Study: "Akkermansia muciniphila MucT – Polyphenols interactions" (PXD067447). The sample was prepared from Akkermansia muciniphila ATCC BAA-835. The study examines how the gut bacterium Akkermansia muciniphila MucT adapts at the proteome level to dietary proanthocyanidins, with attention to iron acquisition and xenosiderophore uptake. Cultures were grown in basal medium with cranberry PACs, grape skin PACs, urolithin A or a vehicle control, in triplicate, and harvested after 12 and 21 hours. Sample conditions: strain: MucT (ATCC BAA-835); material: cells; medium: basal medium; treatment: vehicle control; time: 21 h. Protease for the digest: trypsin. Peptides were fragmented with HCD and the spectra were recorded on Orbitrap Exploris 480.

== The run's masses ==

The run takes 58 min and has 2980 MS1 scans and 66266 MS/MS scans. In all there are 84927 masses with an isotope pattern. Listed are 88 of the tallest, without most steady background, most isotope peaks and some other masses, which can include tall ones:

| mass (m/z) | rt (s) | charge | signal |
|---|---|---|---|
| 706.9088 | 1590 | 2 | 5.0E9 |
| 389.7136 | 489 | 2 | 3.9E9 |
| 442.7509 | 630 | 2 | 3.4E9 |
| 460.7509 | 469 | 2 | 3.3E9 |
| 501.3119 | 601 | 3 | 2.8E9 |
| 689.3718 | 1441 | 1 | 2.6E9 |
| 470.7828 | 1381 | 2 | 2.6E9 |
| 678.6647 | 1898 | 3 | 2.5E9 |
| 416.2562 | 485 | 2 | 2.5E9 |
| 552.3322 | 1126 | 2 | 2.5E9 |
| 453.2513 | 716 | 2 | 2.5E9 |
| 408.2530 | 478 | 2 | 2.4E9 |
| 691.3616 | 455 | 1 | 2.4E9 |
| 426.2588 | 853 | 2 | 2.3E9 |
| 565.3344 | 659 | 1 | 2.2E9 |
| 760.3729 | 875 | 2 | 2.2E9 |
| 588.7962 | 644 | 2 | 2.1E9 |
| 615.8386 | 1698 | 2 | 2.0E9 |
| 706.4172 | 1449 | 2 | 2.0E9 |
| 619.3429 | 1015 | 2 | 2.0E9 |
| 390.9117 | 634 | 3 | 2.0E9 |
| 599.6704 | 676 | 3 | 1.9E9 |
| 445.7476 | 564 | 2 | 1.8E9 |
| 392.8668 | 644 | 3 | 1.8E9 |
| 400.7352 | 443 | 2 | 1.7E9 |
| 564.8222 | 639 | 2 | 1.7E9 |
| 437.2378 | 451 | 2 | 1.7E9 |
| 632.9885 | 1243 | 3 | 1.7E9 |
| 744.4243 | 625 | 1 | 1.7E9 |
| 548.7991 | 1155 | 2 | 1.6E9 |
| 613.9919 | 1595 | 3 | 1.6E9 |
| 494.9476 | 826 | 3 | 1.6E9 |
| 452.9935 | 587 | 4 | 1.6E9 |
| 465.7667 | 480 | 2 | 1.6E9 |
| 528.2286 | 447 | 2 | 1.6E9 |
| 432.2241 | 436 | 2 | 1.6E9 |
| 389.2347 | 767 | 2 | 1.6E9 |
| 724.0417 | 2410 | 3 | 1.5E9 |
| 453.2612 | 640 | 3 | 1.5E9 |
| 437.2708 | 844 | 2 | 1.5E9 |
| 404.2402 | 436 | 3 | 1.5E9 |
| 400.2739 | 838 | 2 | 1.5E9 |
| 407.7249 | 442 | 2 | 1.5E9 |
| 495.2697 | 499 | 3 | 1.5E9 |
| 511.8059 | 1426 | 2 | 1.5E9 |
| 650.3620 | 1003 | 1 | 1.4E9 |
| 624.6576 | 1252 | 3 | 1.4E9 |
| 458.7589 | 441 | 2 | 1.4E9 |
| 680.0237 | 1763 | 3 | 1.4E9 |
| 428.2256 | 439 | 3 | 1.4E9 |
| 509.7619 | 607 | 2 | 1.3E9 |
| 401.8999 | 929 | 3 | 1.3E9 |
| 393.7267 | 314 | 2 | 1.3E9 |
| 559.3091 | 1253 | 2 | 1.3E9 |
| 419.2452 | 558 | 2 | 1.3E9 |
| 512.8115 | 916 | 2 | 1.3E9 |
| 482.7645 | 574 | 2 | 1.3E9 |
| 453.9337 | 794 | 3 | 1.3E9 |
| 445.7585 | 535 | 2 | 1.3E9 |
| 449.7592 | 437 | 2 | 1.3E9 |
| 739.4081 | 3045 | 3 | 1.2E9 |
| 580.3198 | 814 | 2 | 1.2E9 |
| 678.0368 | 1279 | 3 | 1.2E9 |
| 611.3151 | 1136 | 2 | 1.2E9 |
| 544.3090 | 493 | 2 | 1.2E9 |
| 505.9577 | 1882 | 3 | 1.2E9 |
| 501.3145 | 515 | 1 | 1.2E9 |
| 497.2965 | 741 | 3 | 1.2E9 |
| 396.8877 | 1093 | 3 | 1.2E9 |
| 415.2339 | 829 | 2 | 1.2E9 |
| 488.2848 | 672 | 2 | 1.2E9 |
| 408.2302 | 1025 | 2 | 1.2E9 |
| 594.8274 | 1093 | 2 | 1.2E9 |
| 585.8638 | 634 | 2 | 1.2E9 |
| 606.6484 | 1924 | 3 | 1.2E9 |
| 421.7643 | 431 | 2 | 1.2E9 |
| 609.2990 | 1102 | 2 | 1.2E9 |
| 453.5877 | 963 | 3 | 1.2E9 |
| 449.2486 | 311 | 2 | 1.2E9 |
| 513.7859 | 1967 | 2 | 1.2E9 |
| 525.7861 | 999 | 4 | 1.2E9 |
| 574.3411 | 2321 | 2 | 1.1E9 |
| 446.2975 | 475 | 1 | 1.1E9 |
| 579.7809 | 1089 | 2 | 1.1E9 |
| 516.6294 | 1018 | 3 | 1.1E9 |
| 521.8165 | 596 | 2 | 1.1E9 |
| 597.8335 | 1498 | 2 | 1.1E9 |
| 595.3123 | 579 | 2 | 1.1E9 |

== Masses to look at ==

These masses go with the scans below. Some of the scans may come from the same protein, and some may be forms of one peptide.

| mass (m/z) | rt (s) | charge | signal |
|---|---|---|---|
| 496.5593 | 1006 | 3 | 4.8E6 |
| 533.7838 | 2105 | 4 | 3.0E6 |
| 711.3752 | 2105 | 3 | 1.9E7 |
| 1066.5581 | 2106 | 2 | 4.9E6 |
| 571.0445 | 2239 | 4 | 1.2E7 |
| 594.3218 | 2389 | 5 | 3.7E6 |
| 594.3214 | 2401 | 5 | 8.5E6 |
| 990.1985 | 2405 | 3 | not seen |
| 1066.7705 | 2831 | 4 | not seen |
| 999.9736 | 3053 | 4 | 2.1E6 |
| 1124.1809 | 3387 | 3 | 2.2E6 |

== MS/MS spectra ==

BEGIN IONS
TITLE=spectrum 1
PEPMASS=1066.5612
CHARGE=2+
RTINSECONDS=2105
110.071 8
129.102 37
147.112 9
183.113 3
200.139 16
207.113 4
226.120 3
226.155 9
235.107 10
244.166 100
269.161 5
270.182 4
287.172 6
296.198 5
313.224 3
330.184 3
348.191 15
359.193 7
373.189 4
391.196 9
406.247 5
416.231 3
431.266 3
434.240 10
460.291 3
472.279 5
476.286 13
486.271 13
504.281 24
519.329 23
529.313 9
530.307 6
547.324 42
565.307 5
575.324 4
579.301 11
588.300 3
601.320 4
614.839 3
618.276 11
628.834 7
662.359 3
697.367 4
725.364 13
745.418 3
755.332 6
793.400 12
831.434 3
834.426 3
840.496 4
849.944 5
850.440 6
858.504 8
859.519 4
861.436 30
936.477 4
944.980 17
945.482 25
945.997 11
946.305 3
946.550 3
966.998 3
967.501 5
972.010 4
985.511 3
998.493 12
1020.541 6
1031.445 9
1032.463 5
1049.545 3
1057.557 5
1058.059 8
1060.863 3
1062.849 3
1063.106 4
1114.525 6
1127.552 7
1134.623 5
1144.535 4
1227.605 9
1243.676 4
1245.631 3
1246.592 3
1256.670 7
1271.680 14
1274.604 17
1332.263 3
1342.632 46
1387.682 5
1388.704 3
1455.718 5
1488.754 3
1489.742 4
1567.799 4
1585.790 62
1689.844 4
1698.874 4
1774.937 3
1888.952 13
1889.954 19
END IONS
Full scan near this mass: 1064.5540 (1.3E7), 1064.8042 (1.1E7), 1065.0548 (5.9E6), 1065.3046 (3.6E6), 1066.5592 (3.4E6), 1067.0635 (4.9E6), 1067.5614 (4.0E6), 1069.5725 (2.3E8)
Proposed peptide: AKSFLPTIFEHPYEIDPK
How sure: 99%
What each peak is:
* 110.07 = imm H
* 129.10 = y1-H2O
* 147.11 = y1
* 183.11 = b2-NH3
* 200.14 = b2
* 207.11 = int(SF-CO)
* 226.16 = y2-H2O
* 235.11 = int(SF)
* 244.17 = y2
* 269.16 = b3-H2O
* 287.17 = b3
* 330.18 = int(SFL-H2O)
* 348.19 = int(SFL)
* 359.19 = y3
* 406.25 = a4
* 416.23 = b4-H2O
* 434.24 = b4
* 472.28 = y4
* 476.29 = int(KSFL)
* 519.33 = a5
* 529.31 = b5-H2O
* 547.32 = b5
* 588.30 = int(PTIFE)
* 601.32 = y5
* 618.28 = int(PYEID)
* 725.36 = int(PTIFEH)
* 745.42 = b7
* 793.40 = y13^2
* 840.50 = b8-H2O
* 849.94 = y14^2
* 850.44 = y14^2 isotope
* 858.50 = b8
* 861.44 = y7
* 944.98 = b16^2
* 945.48 = b16^2 isotope
* 967.00 = y16^2
* 967.50 = y16^2 isotope
* 998.49 = y8
* 1057.56 = p-H2O^2
* 1058.06 = p-H2O^2 isotope
* 1134.62 = b10
* 1243.68 = a11
* 1271.68 = b11
* 1274.60 = y10
* 1387.68 = y11
* 1488.75 = y12
* 1585.79 = y13
* 1698.87 = y14
* 1888.95 = b16
* 1889.95 = b16 isotope
Probably mixed in: GAPPRAHYAVHVPGGEAIGELTSGVLSPSLMK, charge 3, m/z 1066.90; its peaks: b3 226.12, y5 575.32, y6 662.36, b10 1020.54, b12 1256.67

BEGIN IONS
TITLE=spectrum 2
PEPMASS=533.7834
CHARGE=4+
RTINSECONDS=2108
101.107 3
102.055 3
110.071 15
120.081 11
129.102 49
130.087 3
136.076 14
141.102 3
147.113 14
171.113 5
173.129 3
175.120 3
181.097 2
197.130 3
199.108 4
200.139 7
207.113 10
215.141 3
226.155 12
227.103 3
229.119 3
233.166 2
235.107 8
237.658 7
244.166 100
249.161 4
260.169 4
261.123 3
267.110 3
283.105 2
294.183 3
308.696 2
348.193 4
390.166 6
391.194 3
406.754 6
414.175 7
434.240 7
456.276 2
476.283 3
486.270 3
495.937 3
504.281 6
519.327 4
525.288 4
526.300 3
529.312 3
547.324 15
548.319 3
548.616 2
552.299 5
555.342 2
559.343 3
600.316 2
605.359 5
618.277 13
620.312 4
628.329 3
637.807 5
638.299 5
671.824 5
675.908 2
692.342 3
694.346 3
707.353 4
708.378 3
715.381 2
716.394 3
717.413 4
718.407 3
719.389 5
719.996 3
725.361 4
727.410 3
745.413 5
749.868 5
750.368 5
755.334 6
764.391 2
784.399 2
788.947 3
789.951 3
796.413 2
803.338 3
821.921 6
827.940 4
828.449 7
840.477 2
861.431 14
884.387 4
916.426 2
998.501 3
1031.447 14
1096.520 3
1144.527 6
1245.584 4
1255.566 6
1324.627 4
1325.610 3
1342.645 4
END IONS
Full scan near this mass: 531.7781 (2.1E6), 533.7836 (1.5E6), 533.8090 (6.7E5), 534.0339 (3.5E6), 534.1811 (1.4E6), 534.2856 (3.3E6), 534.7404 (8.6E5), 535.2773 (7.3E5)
The same neutral mass as scan 1, at another charge and at about the same time. Recurring here: that scan's b2, b4, b5, y1, y2, y7 and y8.
Proposed peptide: AKSFLPTIFEHPYEIDPK
How sure: 99%
What each peak is:
* 101.11 = imm K
* 102.06 = imm E
* 110.07 = imm H
* 120.08 = imm F
* 129.10 = y1-H2O
* 130.09 = y1-NH3
* 136.08 = imm Y
* 147.11 = y1
* 200.14 = b2
* 226.16 = y2-H2O
* 244.17 = y2
* 348.19 = int(SFL)
* 390.17 = int(PYE)
* 414.18 = int(FEH)
* 434.24 = b4
* 476.28 = int(KSFL)
* 519.33 = a5
* 529.31 = b5-H2O
* 547.32 = b5
* 618.28 = int(PYEID)
* 637.81 = y10^2
* 694.35 = y11^2
* 725.36 = int(PTIFEH)
* 727.41 = b7-H2O
* 764.39 = y6
* 784.40 = y13-H2O^2
* 821.92 = b14-H2O^2
* 861.43 = y7
* 998.50 = y8

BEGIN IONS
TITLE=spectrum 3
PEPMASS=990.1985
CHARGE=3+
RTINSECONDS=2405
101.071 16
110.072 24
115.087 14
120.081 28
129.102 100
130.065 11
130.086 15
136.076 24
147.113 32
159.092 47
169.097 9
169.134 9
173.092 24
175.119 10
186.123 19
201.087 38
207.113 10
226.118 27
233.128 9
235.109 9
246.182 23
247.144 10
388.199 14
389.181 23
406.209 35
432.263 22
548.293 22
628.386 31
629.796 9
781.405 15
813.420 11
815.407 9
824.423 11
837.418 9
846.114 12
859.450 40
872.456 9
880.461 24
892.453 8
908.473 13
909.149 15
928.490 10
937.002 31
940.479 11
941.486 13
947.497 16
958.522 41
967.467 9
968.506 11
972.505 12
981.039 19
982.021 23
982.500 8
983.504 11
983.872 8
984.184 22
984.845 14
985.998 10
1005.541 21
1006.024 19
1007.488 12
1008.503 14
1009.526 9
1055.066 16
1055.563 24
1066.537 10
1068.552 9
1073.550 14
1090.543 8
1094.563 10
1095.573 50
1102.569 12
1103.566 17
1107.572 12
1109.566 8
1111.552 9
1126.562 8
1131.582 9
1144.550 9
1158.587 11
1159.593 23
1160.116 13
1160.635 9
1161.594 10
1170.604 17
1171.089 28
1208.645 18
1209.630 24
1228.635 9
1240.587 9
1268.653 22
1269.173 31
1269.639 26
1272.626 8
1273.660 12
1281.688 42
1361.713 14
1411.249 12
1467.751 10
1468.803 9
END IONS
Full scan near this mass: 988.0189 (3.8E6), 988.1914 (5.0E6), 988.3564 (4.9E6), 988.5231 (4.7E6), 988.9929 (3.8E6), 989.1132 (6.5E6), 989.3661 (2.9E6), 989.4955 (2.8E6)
Proposed peptide: KNYPFLEDHNIKFLIHVCGAPVWVK with an M+1 precursor
How sure: 99%
What each peak is:
* 110.07 = imm H
* 120.08 = imm F
* 129.10 = y1-H2O
* 130.09 = y1-NH3
* 136.08 = imm Y
* 147.11 = y1
* 159.09 = imm W
* 169.10 = int(AP)
* 226.12 = b2-NH3
* 246.18 = y2
* 388.20 = b3-H2O
* 389.18 = b3-NH3
* 406.21 = b3
* 432.26 = y3
* 548.29 = y10^2
* 628.39 = y5
* 629.80 = b10^2
* 815.41 = b13-NH3^2
* 859.45 = y8
* 880.46 = b14^2
* 892.45 = b7
* 909.15 = y23^3
* 928.49 = b15-NH3^2
* 937.00 = b15^2
* 941.49 = y9-NH3
* 958.52 = y9
* 981.04 = y17^2
* 983.87 = p-H2O^3
* 984.18 = p-NH3^3
* 1005.54 = b16^2
* 1007.49 = b8
* 1055.07 = b17^2
* 1055.56 = b17^2 isotope
* 1094.56 = y19-NH3^2
* 1095.57 = y10
* 1126.56 = b19-NH3^2
* 1144.55 = b9
* 1161.59 = b20-H2O^2
* 1170.60 = b20^2
* 1208.65 = y11
* 1240.59 = b10-H2O
* 1268.65 = b22^2
* 1281.69 = y22^2
* 1361.71 = b23^2
* 1411.25 = b24^2
* 1468.80 = y13

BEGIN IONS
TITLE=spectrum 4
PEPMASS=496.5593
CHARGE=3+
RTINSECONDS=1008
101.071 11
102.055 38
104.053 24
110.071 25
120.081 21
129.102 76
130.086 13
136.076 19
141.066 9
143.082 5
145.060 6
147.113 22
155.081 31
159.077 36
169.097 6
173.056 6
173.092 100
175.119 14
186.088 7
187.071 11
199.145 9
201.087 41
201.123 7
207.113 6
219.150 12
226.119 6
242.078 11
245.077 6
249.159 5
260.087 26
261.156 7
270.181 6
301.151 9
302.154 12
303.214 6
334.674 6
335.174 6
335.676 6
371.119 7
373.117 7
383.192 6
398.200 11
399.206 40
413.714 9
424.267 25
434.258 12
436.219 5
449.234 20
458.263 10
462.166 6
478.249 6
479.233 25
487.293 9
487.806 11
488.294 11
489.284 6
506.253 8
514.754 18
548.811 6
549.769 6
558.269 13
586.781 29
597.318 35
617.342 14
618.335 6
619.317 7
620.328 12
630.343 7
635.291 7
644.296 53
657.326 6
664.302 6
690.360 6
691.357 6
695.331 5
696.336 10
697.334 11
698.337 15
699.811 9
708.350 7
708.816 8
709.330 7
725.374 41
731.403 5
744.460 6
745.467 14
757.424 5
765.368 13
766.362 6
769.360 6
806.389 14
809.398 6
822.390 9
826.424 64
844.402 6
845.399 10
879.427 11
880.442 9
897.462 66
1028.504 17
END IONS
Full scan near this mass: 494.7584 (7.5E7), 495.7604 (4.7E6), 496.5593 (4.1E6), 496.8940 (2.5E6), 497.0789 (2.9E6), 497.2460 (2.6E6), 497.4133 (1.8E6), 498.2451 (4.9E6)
Proposed peptide: AEDGSMATQYMRK
How sure: 99%
What each peak is:
* 101.07 = imm Q
* 102.06 = imm E
* 104.05 = imm M
* 129.10 = y1-H2O
* 130.09 = y1-NH3
* 136.08 = imm Y
* 145.06 = int(GS)
* 147.11 = y1
* 173.06 = int(DG)
* 173.09 = a2
* 201.09 = b2
* 242.08 = int(DGS-H2O)
* 245.08 = int(ED)
* 260.09 = int(DGS)
* 301.15 = int(ATQ)
* 303.21 = y2
* 413.71 = y6^2
* 434.26 = y3
* 449.23 = y7^2
* 514.75 = y8^2
* 558.27 = y9^2
* 586.78 = y10^2
* 597.32 = y4
* 635.29 = y11-H2O^2
* 644.30 = y11^2
* 699.81 = y12-H2O^2
* 708.35 = y5-NH3
* 708.82 = y12^2
* 725.37 = y5
* 809.40 = y6-NH3
* 826.42 = y6
* 880.44 = y7-NH3
* 897.46 = y7
* 1028.50 = y8

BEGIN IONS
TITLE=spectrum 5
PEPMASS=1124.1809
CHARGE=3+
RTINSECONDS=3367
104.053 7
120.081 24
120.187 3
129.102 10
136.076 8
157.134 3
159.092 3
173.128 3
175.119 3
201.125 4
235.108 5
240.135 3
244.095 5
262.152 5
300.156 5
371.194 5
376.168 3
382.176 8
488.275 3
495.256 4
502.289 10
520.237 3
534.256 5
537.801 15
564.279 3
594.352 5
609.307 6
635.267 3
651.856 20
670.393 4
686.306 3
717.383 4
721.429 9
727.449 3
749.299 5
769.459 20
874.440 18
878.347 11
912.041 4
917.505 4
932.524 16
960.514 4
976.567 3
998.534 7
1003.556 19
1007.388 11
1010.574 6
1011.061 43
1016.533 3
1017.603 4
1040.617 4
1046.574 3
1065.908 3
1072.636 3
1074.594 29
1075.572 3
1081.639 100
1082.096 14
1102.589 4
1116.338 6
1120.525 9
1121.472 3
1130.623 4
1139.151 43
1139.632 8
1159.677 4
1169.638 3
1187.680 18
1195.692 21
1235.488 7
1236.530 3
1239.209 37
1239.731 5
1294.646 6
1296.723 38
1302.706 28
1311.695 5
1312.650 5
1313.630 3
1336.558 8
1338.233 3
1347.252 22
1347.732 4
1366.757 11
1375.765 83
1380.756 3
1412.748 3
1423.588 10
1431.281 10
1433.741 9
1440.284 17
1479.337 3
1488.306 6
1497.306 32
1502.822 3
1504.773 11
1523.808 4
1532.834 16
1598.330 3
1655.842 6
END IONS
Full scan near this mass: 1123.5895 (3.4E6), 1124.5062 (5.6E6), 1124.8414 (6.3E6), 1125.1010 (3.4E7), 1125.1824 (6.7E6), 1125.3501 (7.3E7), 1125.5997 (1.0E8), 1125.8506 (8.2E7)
Proposed peptide: AYFLNPETFGTAPMFFLSTDLEENDEESR
How sure: 90%
What each peak is:
* 104.05 = imm M
* 120.08 = imm F
* 136.08 = imm Y
* 175.12 = y1
* 235.11 = b2
* 262.15 = y2
* 382.18 = b3
* 495.26 = b4
* 520.24 = y4
* 609.31 = b5
* 635.27 = y5
* 749.30 = y6
* 878.35 = y7
* 1007.39 = y8
* 1235.49 = y10
* 1336.56 = y11
* 1423.59 = y12

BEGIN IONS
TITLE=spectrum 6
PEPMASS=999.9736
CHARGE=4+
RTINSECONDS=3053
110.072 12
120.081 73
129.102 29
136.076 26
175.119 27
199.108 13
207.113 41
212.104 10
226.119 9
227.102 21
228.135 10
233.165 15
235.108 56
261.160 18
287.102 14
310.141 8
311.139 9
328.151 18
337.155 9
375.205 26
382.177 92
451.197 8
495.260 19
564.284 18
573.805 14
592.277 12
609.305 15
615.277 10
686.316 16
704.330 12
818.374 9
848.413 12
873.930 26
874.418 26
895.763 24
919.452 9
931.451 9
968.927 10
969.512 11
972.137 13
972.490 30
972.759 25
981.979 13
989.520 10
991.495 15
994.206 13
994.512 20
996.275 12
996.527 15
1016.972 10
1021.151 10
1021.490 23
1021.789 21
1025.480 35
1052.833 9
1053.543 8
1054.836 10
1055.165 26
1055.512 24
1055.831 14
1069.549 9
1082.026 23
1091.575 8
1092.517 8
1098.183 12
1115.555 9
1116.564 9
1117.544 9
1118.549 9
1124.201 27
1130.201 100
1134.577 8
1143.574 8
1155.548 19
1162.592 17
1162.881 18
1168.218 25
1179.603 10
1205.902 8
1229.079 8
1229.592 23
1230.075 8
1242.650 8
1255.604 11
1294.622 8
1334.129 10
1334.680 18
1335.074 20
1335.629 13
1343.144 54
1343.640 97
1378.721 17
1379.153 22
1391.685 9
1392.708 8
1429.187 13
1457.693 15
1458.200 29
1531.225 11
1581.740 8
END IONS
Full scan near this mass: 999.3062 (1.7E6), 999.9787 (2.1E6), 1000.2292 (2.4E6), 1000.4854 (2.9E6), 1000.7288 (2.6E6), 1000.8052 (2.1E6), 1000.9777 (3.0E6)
Compared with scan 5, this peptide measures about 626.34 Da heavier. Recurring here: scan 5's b2, b3, b4, b5 and y1.
Proposed peptide: AYFLNPETFGTAPMFFLSTDLEENDEESRNISRR
How sure: 99%
What each peak is:
* 120.08 = imm F
* 136.08 = imm Y
* 175.12 = y1
* 199.11 = int(PE-CO)
* 207.11 = a2
* 212.10 = int(NP)
* 227.10 = int(PE)
* 228.14 = int(LN)
* 233.17 = int(FL-CO)
* 235.11 = b2
* 261.16 = int(FL)
* 310.14 = int(PET-H2O)
* 311.14 = int(YF)
* 328.15 = int(PET)
* 375.21 = int(FLN)
* 382.18 = b3
* 495.26 = b4
* 573.81 = y9^2
* 592.28 = b5-NH3
* 609.31 = b5
* 818.37 = b7-NH3
* 873.93 = y14^2
* 895.76 = y22^3
* 919.45 = y23^3
* 931.45 = y15^2
* 972.14 = y25^3
* 981.98 = y16^2
* 1016.97 = y17-NH3^2
* 1021.15 = y26^3
* 1021.49 = y26^3 isotope
* 1025.48 = y17^2
* 1054.84 = y27^3
* 1055.17 = y27^3 isotope
* 1082.03 = y18^2
* 1130.20 = y29^3
* 1155.55 = y19^2
* 1168.22 = y30^3
* 1205.90 = y31^3
* 1229.08 = y20^2
* 1229.59 = y20^2 isotope
* 1294.62 = y21^2
* 1334.13 = y22-H2O^2
* 1343.14 = y22^2
* 1343.64 = y22^2 isotope
* 1391.69 = b13-H2O
* 1429.19 = y24^2
* 1457.69 = y25^2
* 1458.20 = y25^2 isotope
* 1531.23 = y26^2
* 1581.74 = y27^2

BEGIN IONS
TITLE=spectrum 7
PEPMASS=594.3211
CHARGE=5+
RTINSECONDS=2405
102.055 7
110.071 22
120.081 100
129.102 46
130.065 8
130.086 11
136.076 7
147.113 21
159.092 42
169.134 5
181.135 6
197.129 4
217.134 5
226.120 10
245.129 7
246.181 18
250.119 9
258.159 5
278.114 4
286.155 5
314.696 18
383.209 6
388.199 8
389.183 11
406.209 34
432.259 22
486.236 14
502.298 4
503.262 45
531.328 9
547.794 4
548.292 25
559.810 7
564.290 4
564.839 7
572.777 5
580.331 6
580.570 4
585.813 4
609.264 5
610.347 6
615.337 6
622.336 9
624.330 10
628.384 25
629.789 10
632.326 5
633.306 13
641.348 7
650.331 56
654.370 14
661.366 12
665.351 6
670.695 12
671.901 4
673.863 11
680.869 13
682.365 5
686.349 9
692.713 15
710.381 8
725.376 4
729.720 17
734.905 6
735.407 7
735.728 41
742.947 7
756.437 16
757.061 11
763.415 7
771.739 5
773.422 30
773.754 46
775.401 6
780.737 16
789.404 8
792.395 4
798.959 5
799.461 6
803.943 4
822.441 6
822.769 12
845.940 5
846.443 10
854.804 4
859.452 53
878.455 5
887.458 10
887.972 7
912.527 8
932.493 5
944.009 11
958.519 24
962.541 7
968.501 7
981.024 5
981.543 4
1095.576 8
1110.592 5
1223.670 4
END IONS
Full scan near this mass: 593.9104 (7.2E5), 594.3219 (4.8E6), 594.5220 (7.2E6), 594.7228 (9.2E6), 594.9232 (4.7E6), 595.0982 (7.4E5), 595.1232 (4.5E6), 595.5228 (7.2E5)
Proposed peptide: KNYPFLEDHNIKFLIHVCGAPVWVK
How sure: 99%
What each peak is:
* 102.06 = imm E
* 110.07 = imm H
* 120.08 = imm F
* 129.10 = y1-H2O
* 130.09 = y1-NH3
* 136.08 = imm Y
* 147.11 = y1
* 159.09 = imm W
* 169.13 = int(PV-CO)
* 197.13 = int(PV)
* 217.13 = int(PF-CO)
* 226.12 = b2-NH3
* 245.13 = int(PF)
* 246.18 = y2
* 250.12 = int(NY-CO)
* 258.16 = int(VW-CO)
* 278.11 = int(NY)
* 286.16 = int(VW)
* 314.70 = y5^2
* 383.21 = int(PVW)
* 388.20 = b3-H2O
* 389.18 = b3-NH3
* 406.21 = b3
* 432.26 = y3
* 486.24 = b4-NH3
* 503.26 = b4
* 531.33 = y4
* 548.29 = y10^2
* 572.78 = b9^2
* 622.34 = a5
* 628.38 = y5
* 629.79 = b10^2
* 632.33 = b5-H2O
* 633.31 = b5-NH3
* 650.33 = b5
* 654.37 = y17^3
* 670.70 = b16^3
* 686.35 = b11^2
* 692.71 = y18^3
* 734.91 = y13^2
* 735.41 = y13^2 isotope
* 735.73 = y19^3
* 756.44 = y7
* 757.06 = b19^3
* 763.42 = b6
* 773.42 = y20^3
* 773.75 = y20^3 isotope
* 780.74 = b20^3
* 798.96 = y14^2
* 799.46 = y14^2 isotope
* 822.44 = y21^3
* 822.77 = y21^3 isotope
* 854.80 = y22^3
* 859.45 = y8
* 912.53 = y16^2
* 958.52 = y9
* 1095.58 = y10

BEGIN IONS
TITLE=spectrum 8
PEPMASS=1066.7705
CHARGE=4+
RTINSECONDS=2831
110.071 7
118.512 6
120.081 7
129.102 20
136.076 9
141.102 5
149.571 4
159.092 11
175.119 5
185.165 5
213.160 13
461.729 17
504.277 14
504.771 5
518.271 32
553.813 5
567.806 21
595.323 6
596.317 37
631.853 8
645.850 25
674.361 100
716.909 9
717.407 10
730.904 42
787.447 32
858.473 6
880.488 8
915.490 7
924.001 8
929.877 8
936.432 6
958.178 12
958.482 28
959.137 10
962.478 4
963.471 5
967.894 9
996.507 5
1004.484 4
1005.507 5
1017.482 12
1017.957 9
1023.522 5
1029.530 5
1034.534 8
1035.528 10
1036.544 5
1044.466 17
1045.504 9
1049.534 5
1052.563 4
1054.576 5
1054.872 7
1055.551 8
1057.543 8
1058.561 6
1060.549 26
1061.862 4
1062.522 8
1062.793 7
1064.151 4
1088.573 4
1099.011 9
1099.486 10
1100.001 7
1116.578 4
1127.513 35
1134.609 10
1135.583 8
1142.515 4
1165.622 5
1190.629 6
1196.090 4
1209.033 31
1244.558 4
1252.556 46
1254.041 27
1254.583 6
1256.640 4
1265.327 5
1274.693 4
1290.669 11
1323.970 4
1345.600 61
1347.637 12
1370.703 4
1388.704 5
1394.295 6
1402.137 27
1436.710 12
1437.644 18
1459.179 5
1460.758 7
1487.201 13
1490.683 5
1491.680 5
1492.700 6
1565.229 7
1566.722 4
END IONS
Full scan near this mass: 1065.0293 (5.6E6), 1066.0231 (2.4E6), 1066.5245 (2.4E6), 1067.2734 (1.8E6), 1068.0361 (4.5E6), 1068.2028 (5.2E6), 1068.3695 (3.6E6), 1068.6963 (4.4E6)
Proposed peptide: SAHDLRQNLVGVGILWSYGYYNQIRAEDGSMATQYMR with an M+1 precursor
How sure: 90%
What each peak is:
* 110.07 = imm H
* 136.08 = imm Y
* 159.09 = imm W
* 175.12 = y1
* 185.17 = int(LV-CO)
* 213.16 = int(LV)
* 461.73 = b8^2
* 518.27 = b9^2
* 567.81 = b10^2
* 596.32 = b11^2
* 645.85 = b12^2
* 674.36 = b13^2
* 730.90 = b14^2
* 787.45 = b15^2
* 880.49 = b16^2
* 915.49 = b17-NH3^2
* 924.00 = b17^2
* 1035.53 = b9
* 1044.47 = y9
* 1127.51 = y19^2
* 1134.61 = b10
* 1209.03 = y20^2
* 1252.56 = y21^2
* 1345.60 = y22^2
* 1402.14 = y23^2
* 1487.20 = y25^2
* 1565.23 = y27^2

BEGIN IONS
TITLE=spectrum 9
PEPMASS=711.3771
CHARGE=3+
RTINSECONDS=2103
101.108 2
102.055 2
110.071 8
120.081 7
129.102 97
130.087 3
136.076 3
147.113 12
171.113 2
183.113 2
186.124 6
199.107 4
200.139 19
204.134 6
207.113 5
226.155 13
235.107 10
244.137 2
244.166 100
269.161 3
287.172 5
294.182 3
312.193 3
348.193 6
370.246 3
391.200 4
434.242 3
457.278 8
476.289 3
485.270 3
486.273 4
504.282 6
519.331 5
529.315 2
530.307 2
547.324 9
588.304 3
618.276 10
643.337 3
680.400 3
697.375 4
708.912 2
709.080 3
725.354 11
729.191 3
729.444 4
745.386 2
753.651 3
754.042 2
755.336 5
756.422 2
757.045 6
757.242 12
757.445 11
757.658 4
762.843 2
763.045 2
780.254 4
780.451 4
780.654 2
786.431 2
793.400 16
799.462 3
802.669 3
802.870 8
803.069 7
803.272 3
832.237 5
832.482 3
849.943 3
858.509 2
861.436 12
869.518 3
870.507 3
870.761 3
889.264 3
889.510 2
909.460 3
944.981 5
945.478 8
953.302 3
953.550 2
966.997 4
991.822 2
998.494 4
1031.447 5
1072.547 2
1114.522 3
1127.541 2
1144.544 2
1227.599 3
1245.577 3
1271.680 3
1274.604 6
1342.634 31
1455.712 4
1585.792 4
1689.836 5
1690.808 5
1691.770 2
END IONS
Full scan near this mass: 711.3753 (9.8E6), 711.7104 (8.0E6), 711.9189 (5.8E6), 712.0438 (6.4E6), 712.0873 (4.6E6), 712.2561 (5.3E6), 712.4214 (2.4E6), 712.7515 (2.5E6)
Same neutral mass as scan 1, in a different charge state and at about the same time. Recurring here: that scan's y2, y7, y8, y10, y13, y13^2, y14^2 and y16^2.
Proposed peptide: AKSFLPTIFEHPYEIDPK
How sure: 99%
What each peak is:
* 101.11 = imm K
* 102.06 = imm E
* 110.07 = imm H
* 120.08 = imm F
* 129.10 = y1-H2O
* 130.09 = y1-NH3
* 136.08 = imm Y
* 147.11 = y1
* 183.11 = b2-NH3
* 200.14 = b2
* 226.16 = y2-H2O
* 244.17 = y2
* 269.16 = b3-H2O
* 287.17 = b3
* 294.18 = int(LPT-H2O)
* 312.19 = int(LPT)
* 348.19 = int(SFL)
* 434.24 = b4
* 476.29 = int(KSFL)
* 519.33 = a5
* 529.32 = b5-H2O
* 547.32 = b5
* 588.30 = int(PTIFE)
* 618.28 = int(PYEID)
* 793.40 = y13^2
* 849.94 = y14^2
* 858.51 = b8
* 861.44 = y7
* 944.98 = b16^2
* 945.48 = b16^2 isotope
* 967.00 = y16^2
* 998.49 = y8
* 1127.54 = y9
* 1271.68 = b11
* 1274.60 = y10
* 1585.79 = y13

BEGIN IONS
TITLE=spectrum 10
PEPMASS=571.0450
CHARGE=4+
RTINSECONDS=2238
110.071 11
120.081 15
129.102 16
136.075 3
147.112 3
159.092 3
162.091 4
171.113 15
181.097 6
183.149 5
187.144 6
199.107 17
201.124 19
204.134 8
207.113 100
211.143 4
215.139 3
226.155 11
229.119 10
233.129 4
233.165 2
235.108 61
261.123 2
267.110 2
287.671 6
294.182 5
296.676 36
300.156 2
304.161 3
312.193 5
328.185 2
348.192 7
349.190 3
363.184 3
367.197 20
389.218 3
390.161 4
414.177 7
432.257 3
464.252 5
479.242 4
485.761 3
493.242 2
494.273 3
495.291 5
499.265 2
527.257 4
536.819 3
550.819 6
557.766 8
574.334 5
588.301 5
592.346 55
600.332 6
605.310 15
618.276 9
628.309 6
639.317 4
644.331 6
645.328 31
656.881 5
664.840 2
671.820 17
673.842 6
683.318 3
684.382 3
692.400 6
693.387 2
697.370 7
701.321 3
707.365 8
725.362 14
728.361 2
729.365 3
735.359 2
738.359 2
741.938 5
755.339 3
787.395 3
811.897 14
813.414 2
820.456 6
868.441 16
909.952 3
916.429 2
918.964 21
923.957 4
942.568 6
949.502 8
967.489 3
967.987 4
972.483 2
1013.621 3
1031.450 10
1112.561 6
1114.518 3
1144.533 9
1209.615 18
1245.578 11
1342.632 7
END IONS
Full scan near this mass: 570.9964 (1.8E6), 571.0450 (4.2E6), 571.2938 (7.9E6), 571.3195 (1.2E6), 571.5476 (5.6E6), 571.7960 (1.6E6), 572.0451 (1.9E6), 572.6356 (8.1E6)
Proposed peptide: SFLPTIFEHPYEIDPKYGK
How sure: 99%
What each peak is:
* 110.07 = imm H
* 120.08 = imm F
* 129.10 = y1-H2O
* 136.08 = imm Y
* 147.11 = y1
* 171.11 = int(PT-CO)
* 181.10 = int(PT-H2O)
* 183.15 = int(LP-CO)
* 187.14 = int(TI-CO)
* 199.11 = int(PT)
* 201.12 = int(ID-CO)
* 204.13 = y2
* 207.11 = a2
* 211.14 = int(LP)
* 215.14 = int(TI)
* 226.16 = int(PK)
* 229.12 = int(ID)
* 233.13 = int(PY-CO)
* 235.11 = b2
* 261.12 = int(PY)
* 267.11 = int(EH)
* 294.18 = int(LPT-H2O)
* 296.68 = y5^2
* 312.19 = int(LPT)
* 348.19 = b3
* 367.20 = y3
* 389.22 = int(PKY)
* 414.18 = int(FEH)
* 495.29 = y4
* 527.26 = int(IFEH)
* 588.30 = int(PTIFE)
* 592.35 = y5
* 605.31 = y10^2
* 618.28 = int(PYEID)
* 645.33 = y16^3
* 664.84 = y11-H2O^2
* 673.84 = y11^2
* 707.37 = y6
* 725.36 = int(PTIFEH)
* 738.36 = y12^2
* 811.90 = y13^2
* 820.46 = y7
* 868.44 = y14^2
* 909.95 = y15-H2O^2
* 918.96 = y15^2
* 949.50 = y8
* 967.49 = y16^2
* 967.99 = y16^2 isotope
* 1112.56 = y9
* 1209.62 = y10

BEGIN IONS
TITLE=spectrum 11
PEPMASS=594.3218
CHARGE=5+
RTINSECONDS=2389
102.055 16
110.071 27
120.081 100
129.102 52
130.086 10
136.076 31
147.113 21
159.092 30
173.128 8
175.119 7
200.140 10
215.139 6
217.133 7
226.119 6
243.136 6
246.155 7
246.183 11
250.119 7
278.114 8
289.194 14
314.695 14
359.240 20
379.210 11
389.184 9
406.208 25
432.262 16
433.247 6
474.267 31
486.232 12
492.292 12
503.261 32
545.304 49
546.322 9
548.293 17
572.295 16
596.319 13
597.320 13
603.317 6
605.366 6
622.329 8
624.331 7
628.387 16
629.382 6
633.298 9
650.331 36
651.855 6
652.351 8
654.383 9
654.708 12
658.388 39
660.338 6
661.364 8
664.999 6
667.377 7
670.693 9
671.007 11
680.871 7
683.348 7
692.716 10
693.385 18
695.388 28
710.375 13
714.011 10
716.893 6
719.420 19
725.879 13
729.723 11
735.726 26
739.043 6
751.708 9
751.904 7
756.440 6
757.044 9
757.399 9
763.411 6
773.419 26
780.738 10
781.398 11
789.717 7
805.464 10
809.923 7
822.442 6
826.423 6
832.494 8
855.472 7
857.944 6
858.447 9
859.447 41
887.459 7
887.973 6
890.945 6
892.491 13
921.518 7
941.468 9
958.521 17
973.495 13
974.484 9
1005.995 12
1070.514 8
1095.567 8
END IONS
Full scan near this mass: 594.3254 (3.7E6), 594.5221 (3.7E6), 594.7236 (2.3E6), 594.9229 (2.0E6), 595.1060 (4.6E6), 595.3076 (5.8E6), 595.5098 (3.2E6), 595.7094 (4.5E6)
The same precursor as scan 7 and at about the same time. Shared peaks include that scan's y8, y9, y10, y10^2, y18^3, y19^3, y20^3 and y21^3.
Proposed peptide: KNYPFLEDHNIKFLIHVCGAPVWVK
How sure: 99%
What each peak is:
* 102.06 = imm E
* 110.07 = imm H
* 120.08 = imm F
* 129.10 = y1-H2O
* 130.09 = y1-NH3
* 136.08 = imm Y
* 147.11 = y1
* 159.09 = imm W
* 226.12 = b2-NH3
* 246.18 = y2
* 250.12 = int(NY-CO)
* 278.11 = int(NY)
* 314.70 = y5^2
* 389.18 = b3-NH3
* 406.21 = b3
* 432.26 = y3
* 486.23 = b4-NH3
* 503.26 = b4
* 548.29 = y10^2
* 596.32 = y11-NH3^2
* 628.39 = y5
* 633.30 = b5-NH3
* 650.33 = b5
* 670.69 = b16^3
* 692.72 = y18^3
* 735.73 = y19^3
* 756.44 = y7
* 757.04 = b19^3
* 763.41 = b6
* 773.42 = y20^3
* 780.74 = b20^3
* 822.44 = y21^3
* 859.45 = y8
* 958.52 = y9
* 1095.57 = y10

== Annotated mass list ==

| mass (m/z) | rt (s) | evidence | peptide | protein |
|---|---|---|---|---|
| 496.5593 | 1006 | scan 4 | AEDGSMATQYMRK | Alpha-glucan phosphorylase (B2UMC9) |
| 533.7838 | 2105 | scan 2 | AKSFLPTIFEHPYEIDPK | Alpha-glucan phosphorylase (B2UMC9) |
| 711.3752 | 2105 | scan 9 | AKSFLPTIFEHPYEIDPK | Alpha-glucan phosphorylase (B2UMC9) |
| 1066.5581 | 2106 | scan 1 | AKSFLPTIFEHPYEIDPK | Alpha-glucan phosphorylase (B2UMC9) |
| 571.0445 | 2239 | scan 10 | SFLPTIFEHPYEIDPKYGK | Alpha-glucan phosphorylase (B2UMC9) |
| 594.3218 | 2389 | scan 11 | KNYPFLEDHNIKFLIHVCGAPVWVK | Alpha-glucan phosphorylase (B2UMC9) |
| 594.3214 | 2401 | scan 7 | KNYPFLEDHNIKFLIHVCGAPVWVK | Alpha-glucan phosphorylase (B2UMC9) |
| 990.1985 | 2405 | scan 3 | KNYPFLEDHNIKFLIHVCGAPVWVK with an M+1 precursor | Alpha-glucan phosphorylase (B2UMC9) |
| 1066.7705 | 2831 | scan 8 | SAHDLRQNLVGVGILWSYGYYNQIRAEDGSMATQYMR with an M+1 precursor | Alpha-glucan phosphorylase (B2UMC9) |
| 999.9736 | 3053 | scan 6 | AYFLNPETFGTAPMFFLSTDLEENDEESRNISRR | Alpha-glucan phosphorylase (B2UMC9) |
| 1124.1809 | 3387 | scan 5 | AYFLNPETFGTAPMFFLSTDLEENDEESR | Alpha-glucan phosphorylase (B2UMC9) |

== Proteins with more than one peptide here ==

- Scans 1, 2, 3, 4, 5, 6, 7, 8, 9, 10 and 11: 7 peptides of Alpha-glucan phosphorylase (Amuc_0235, B2UMC9). These scans cover residues 2-22 and 54-149 of its 554 residues.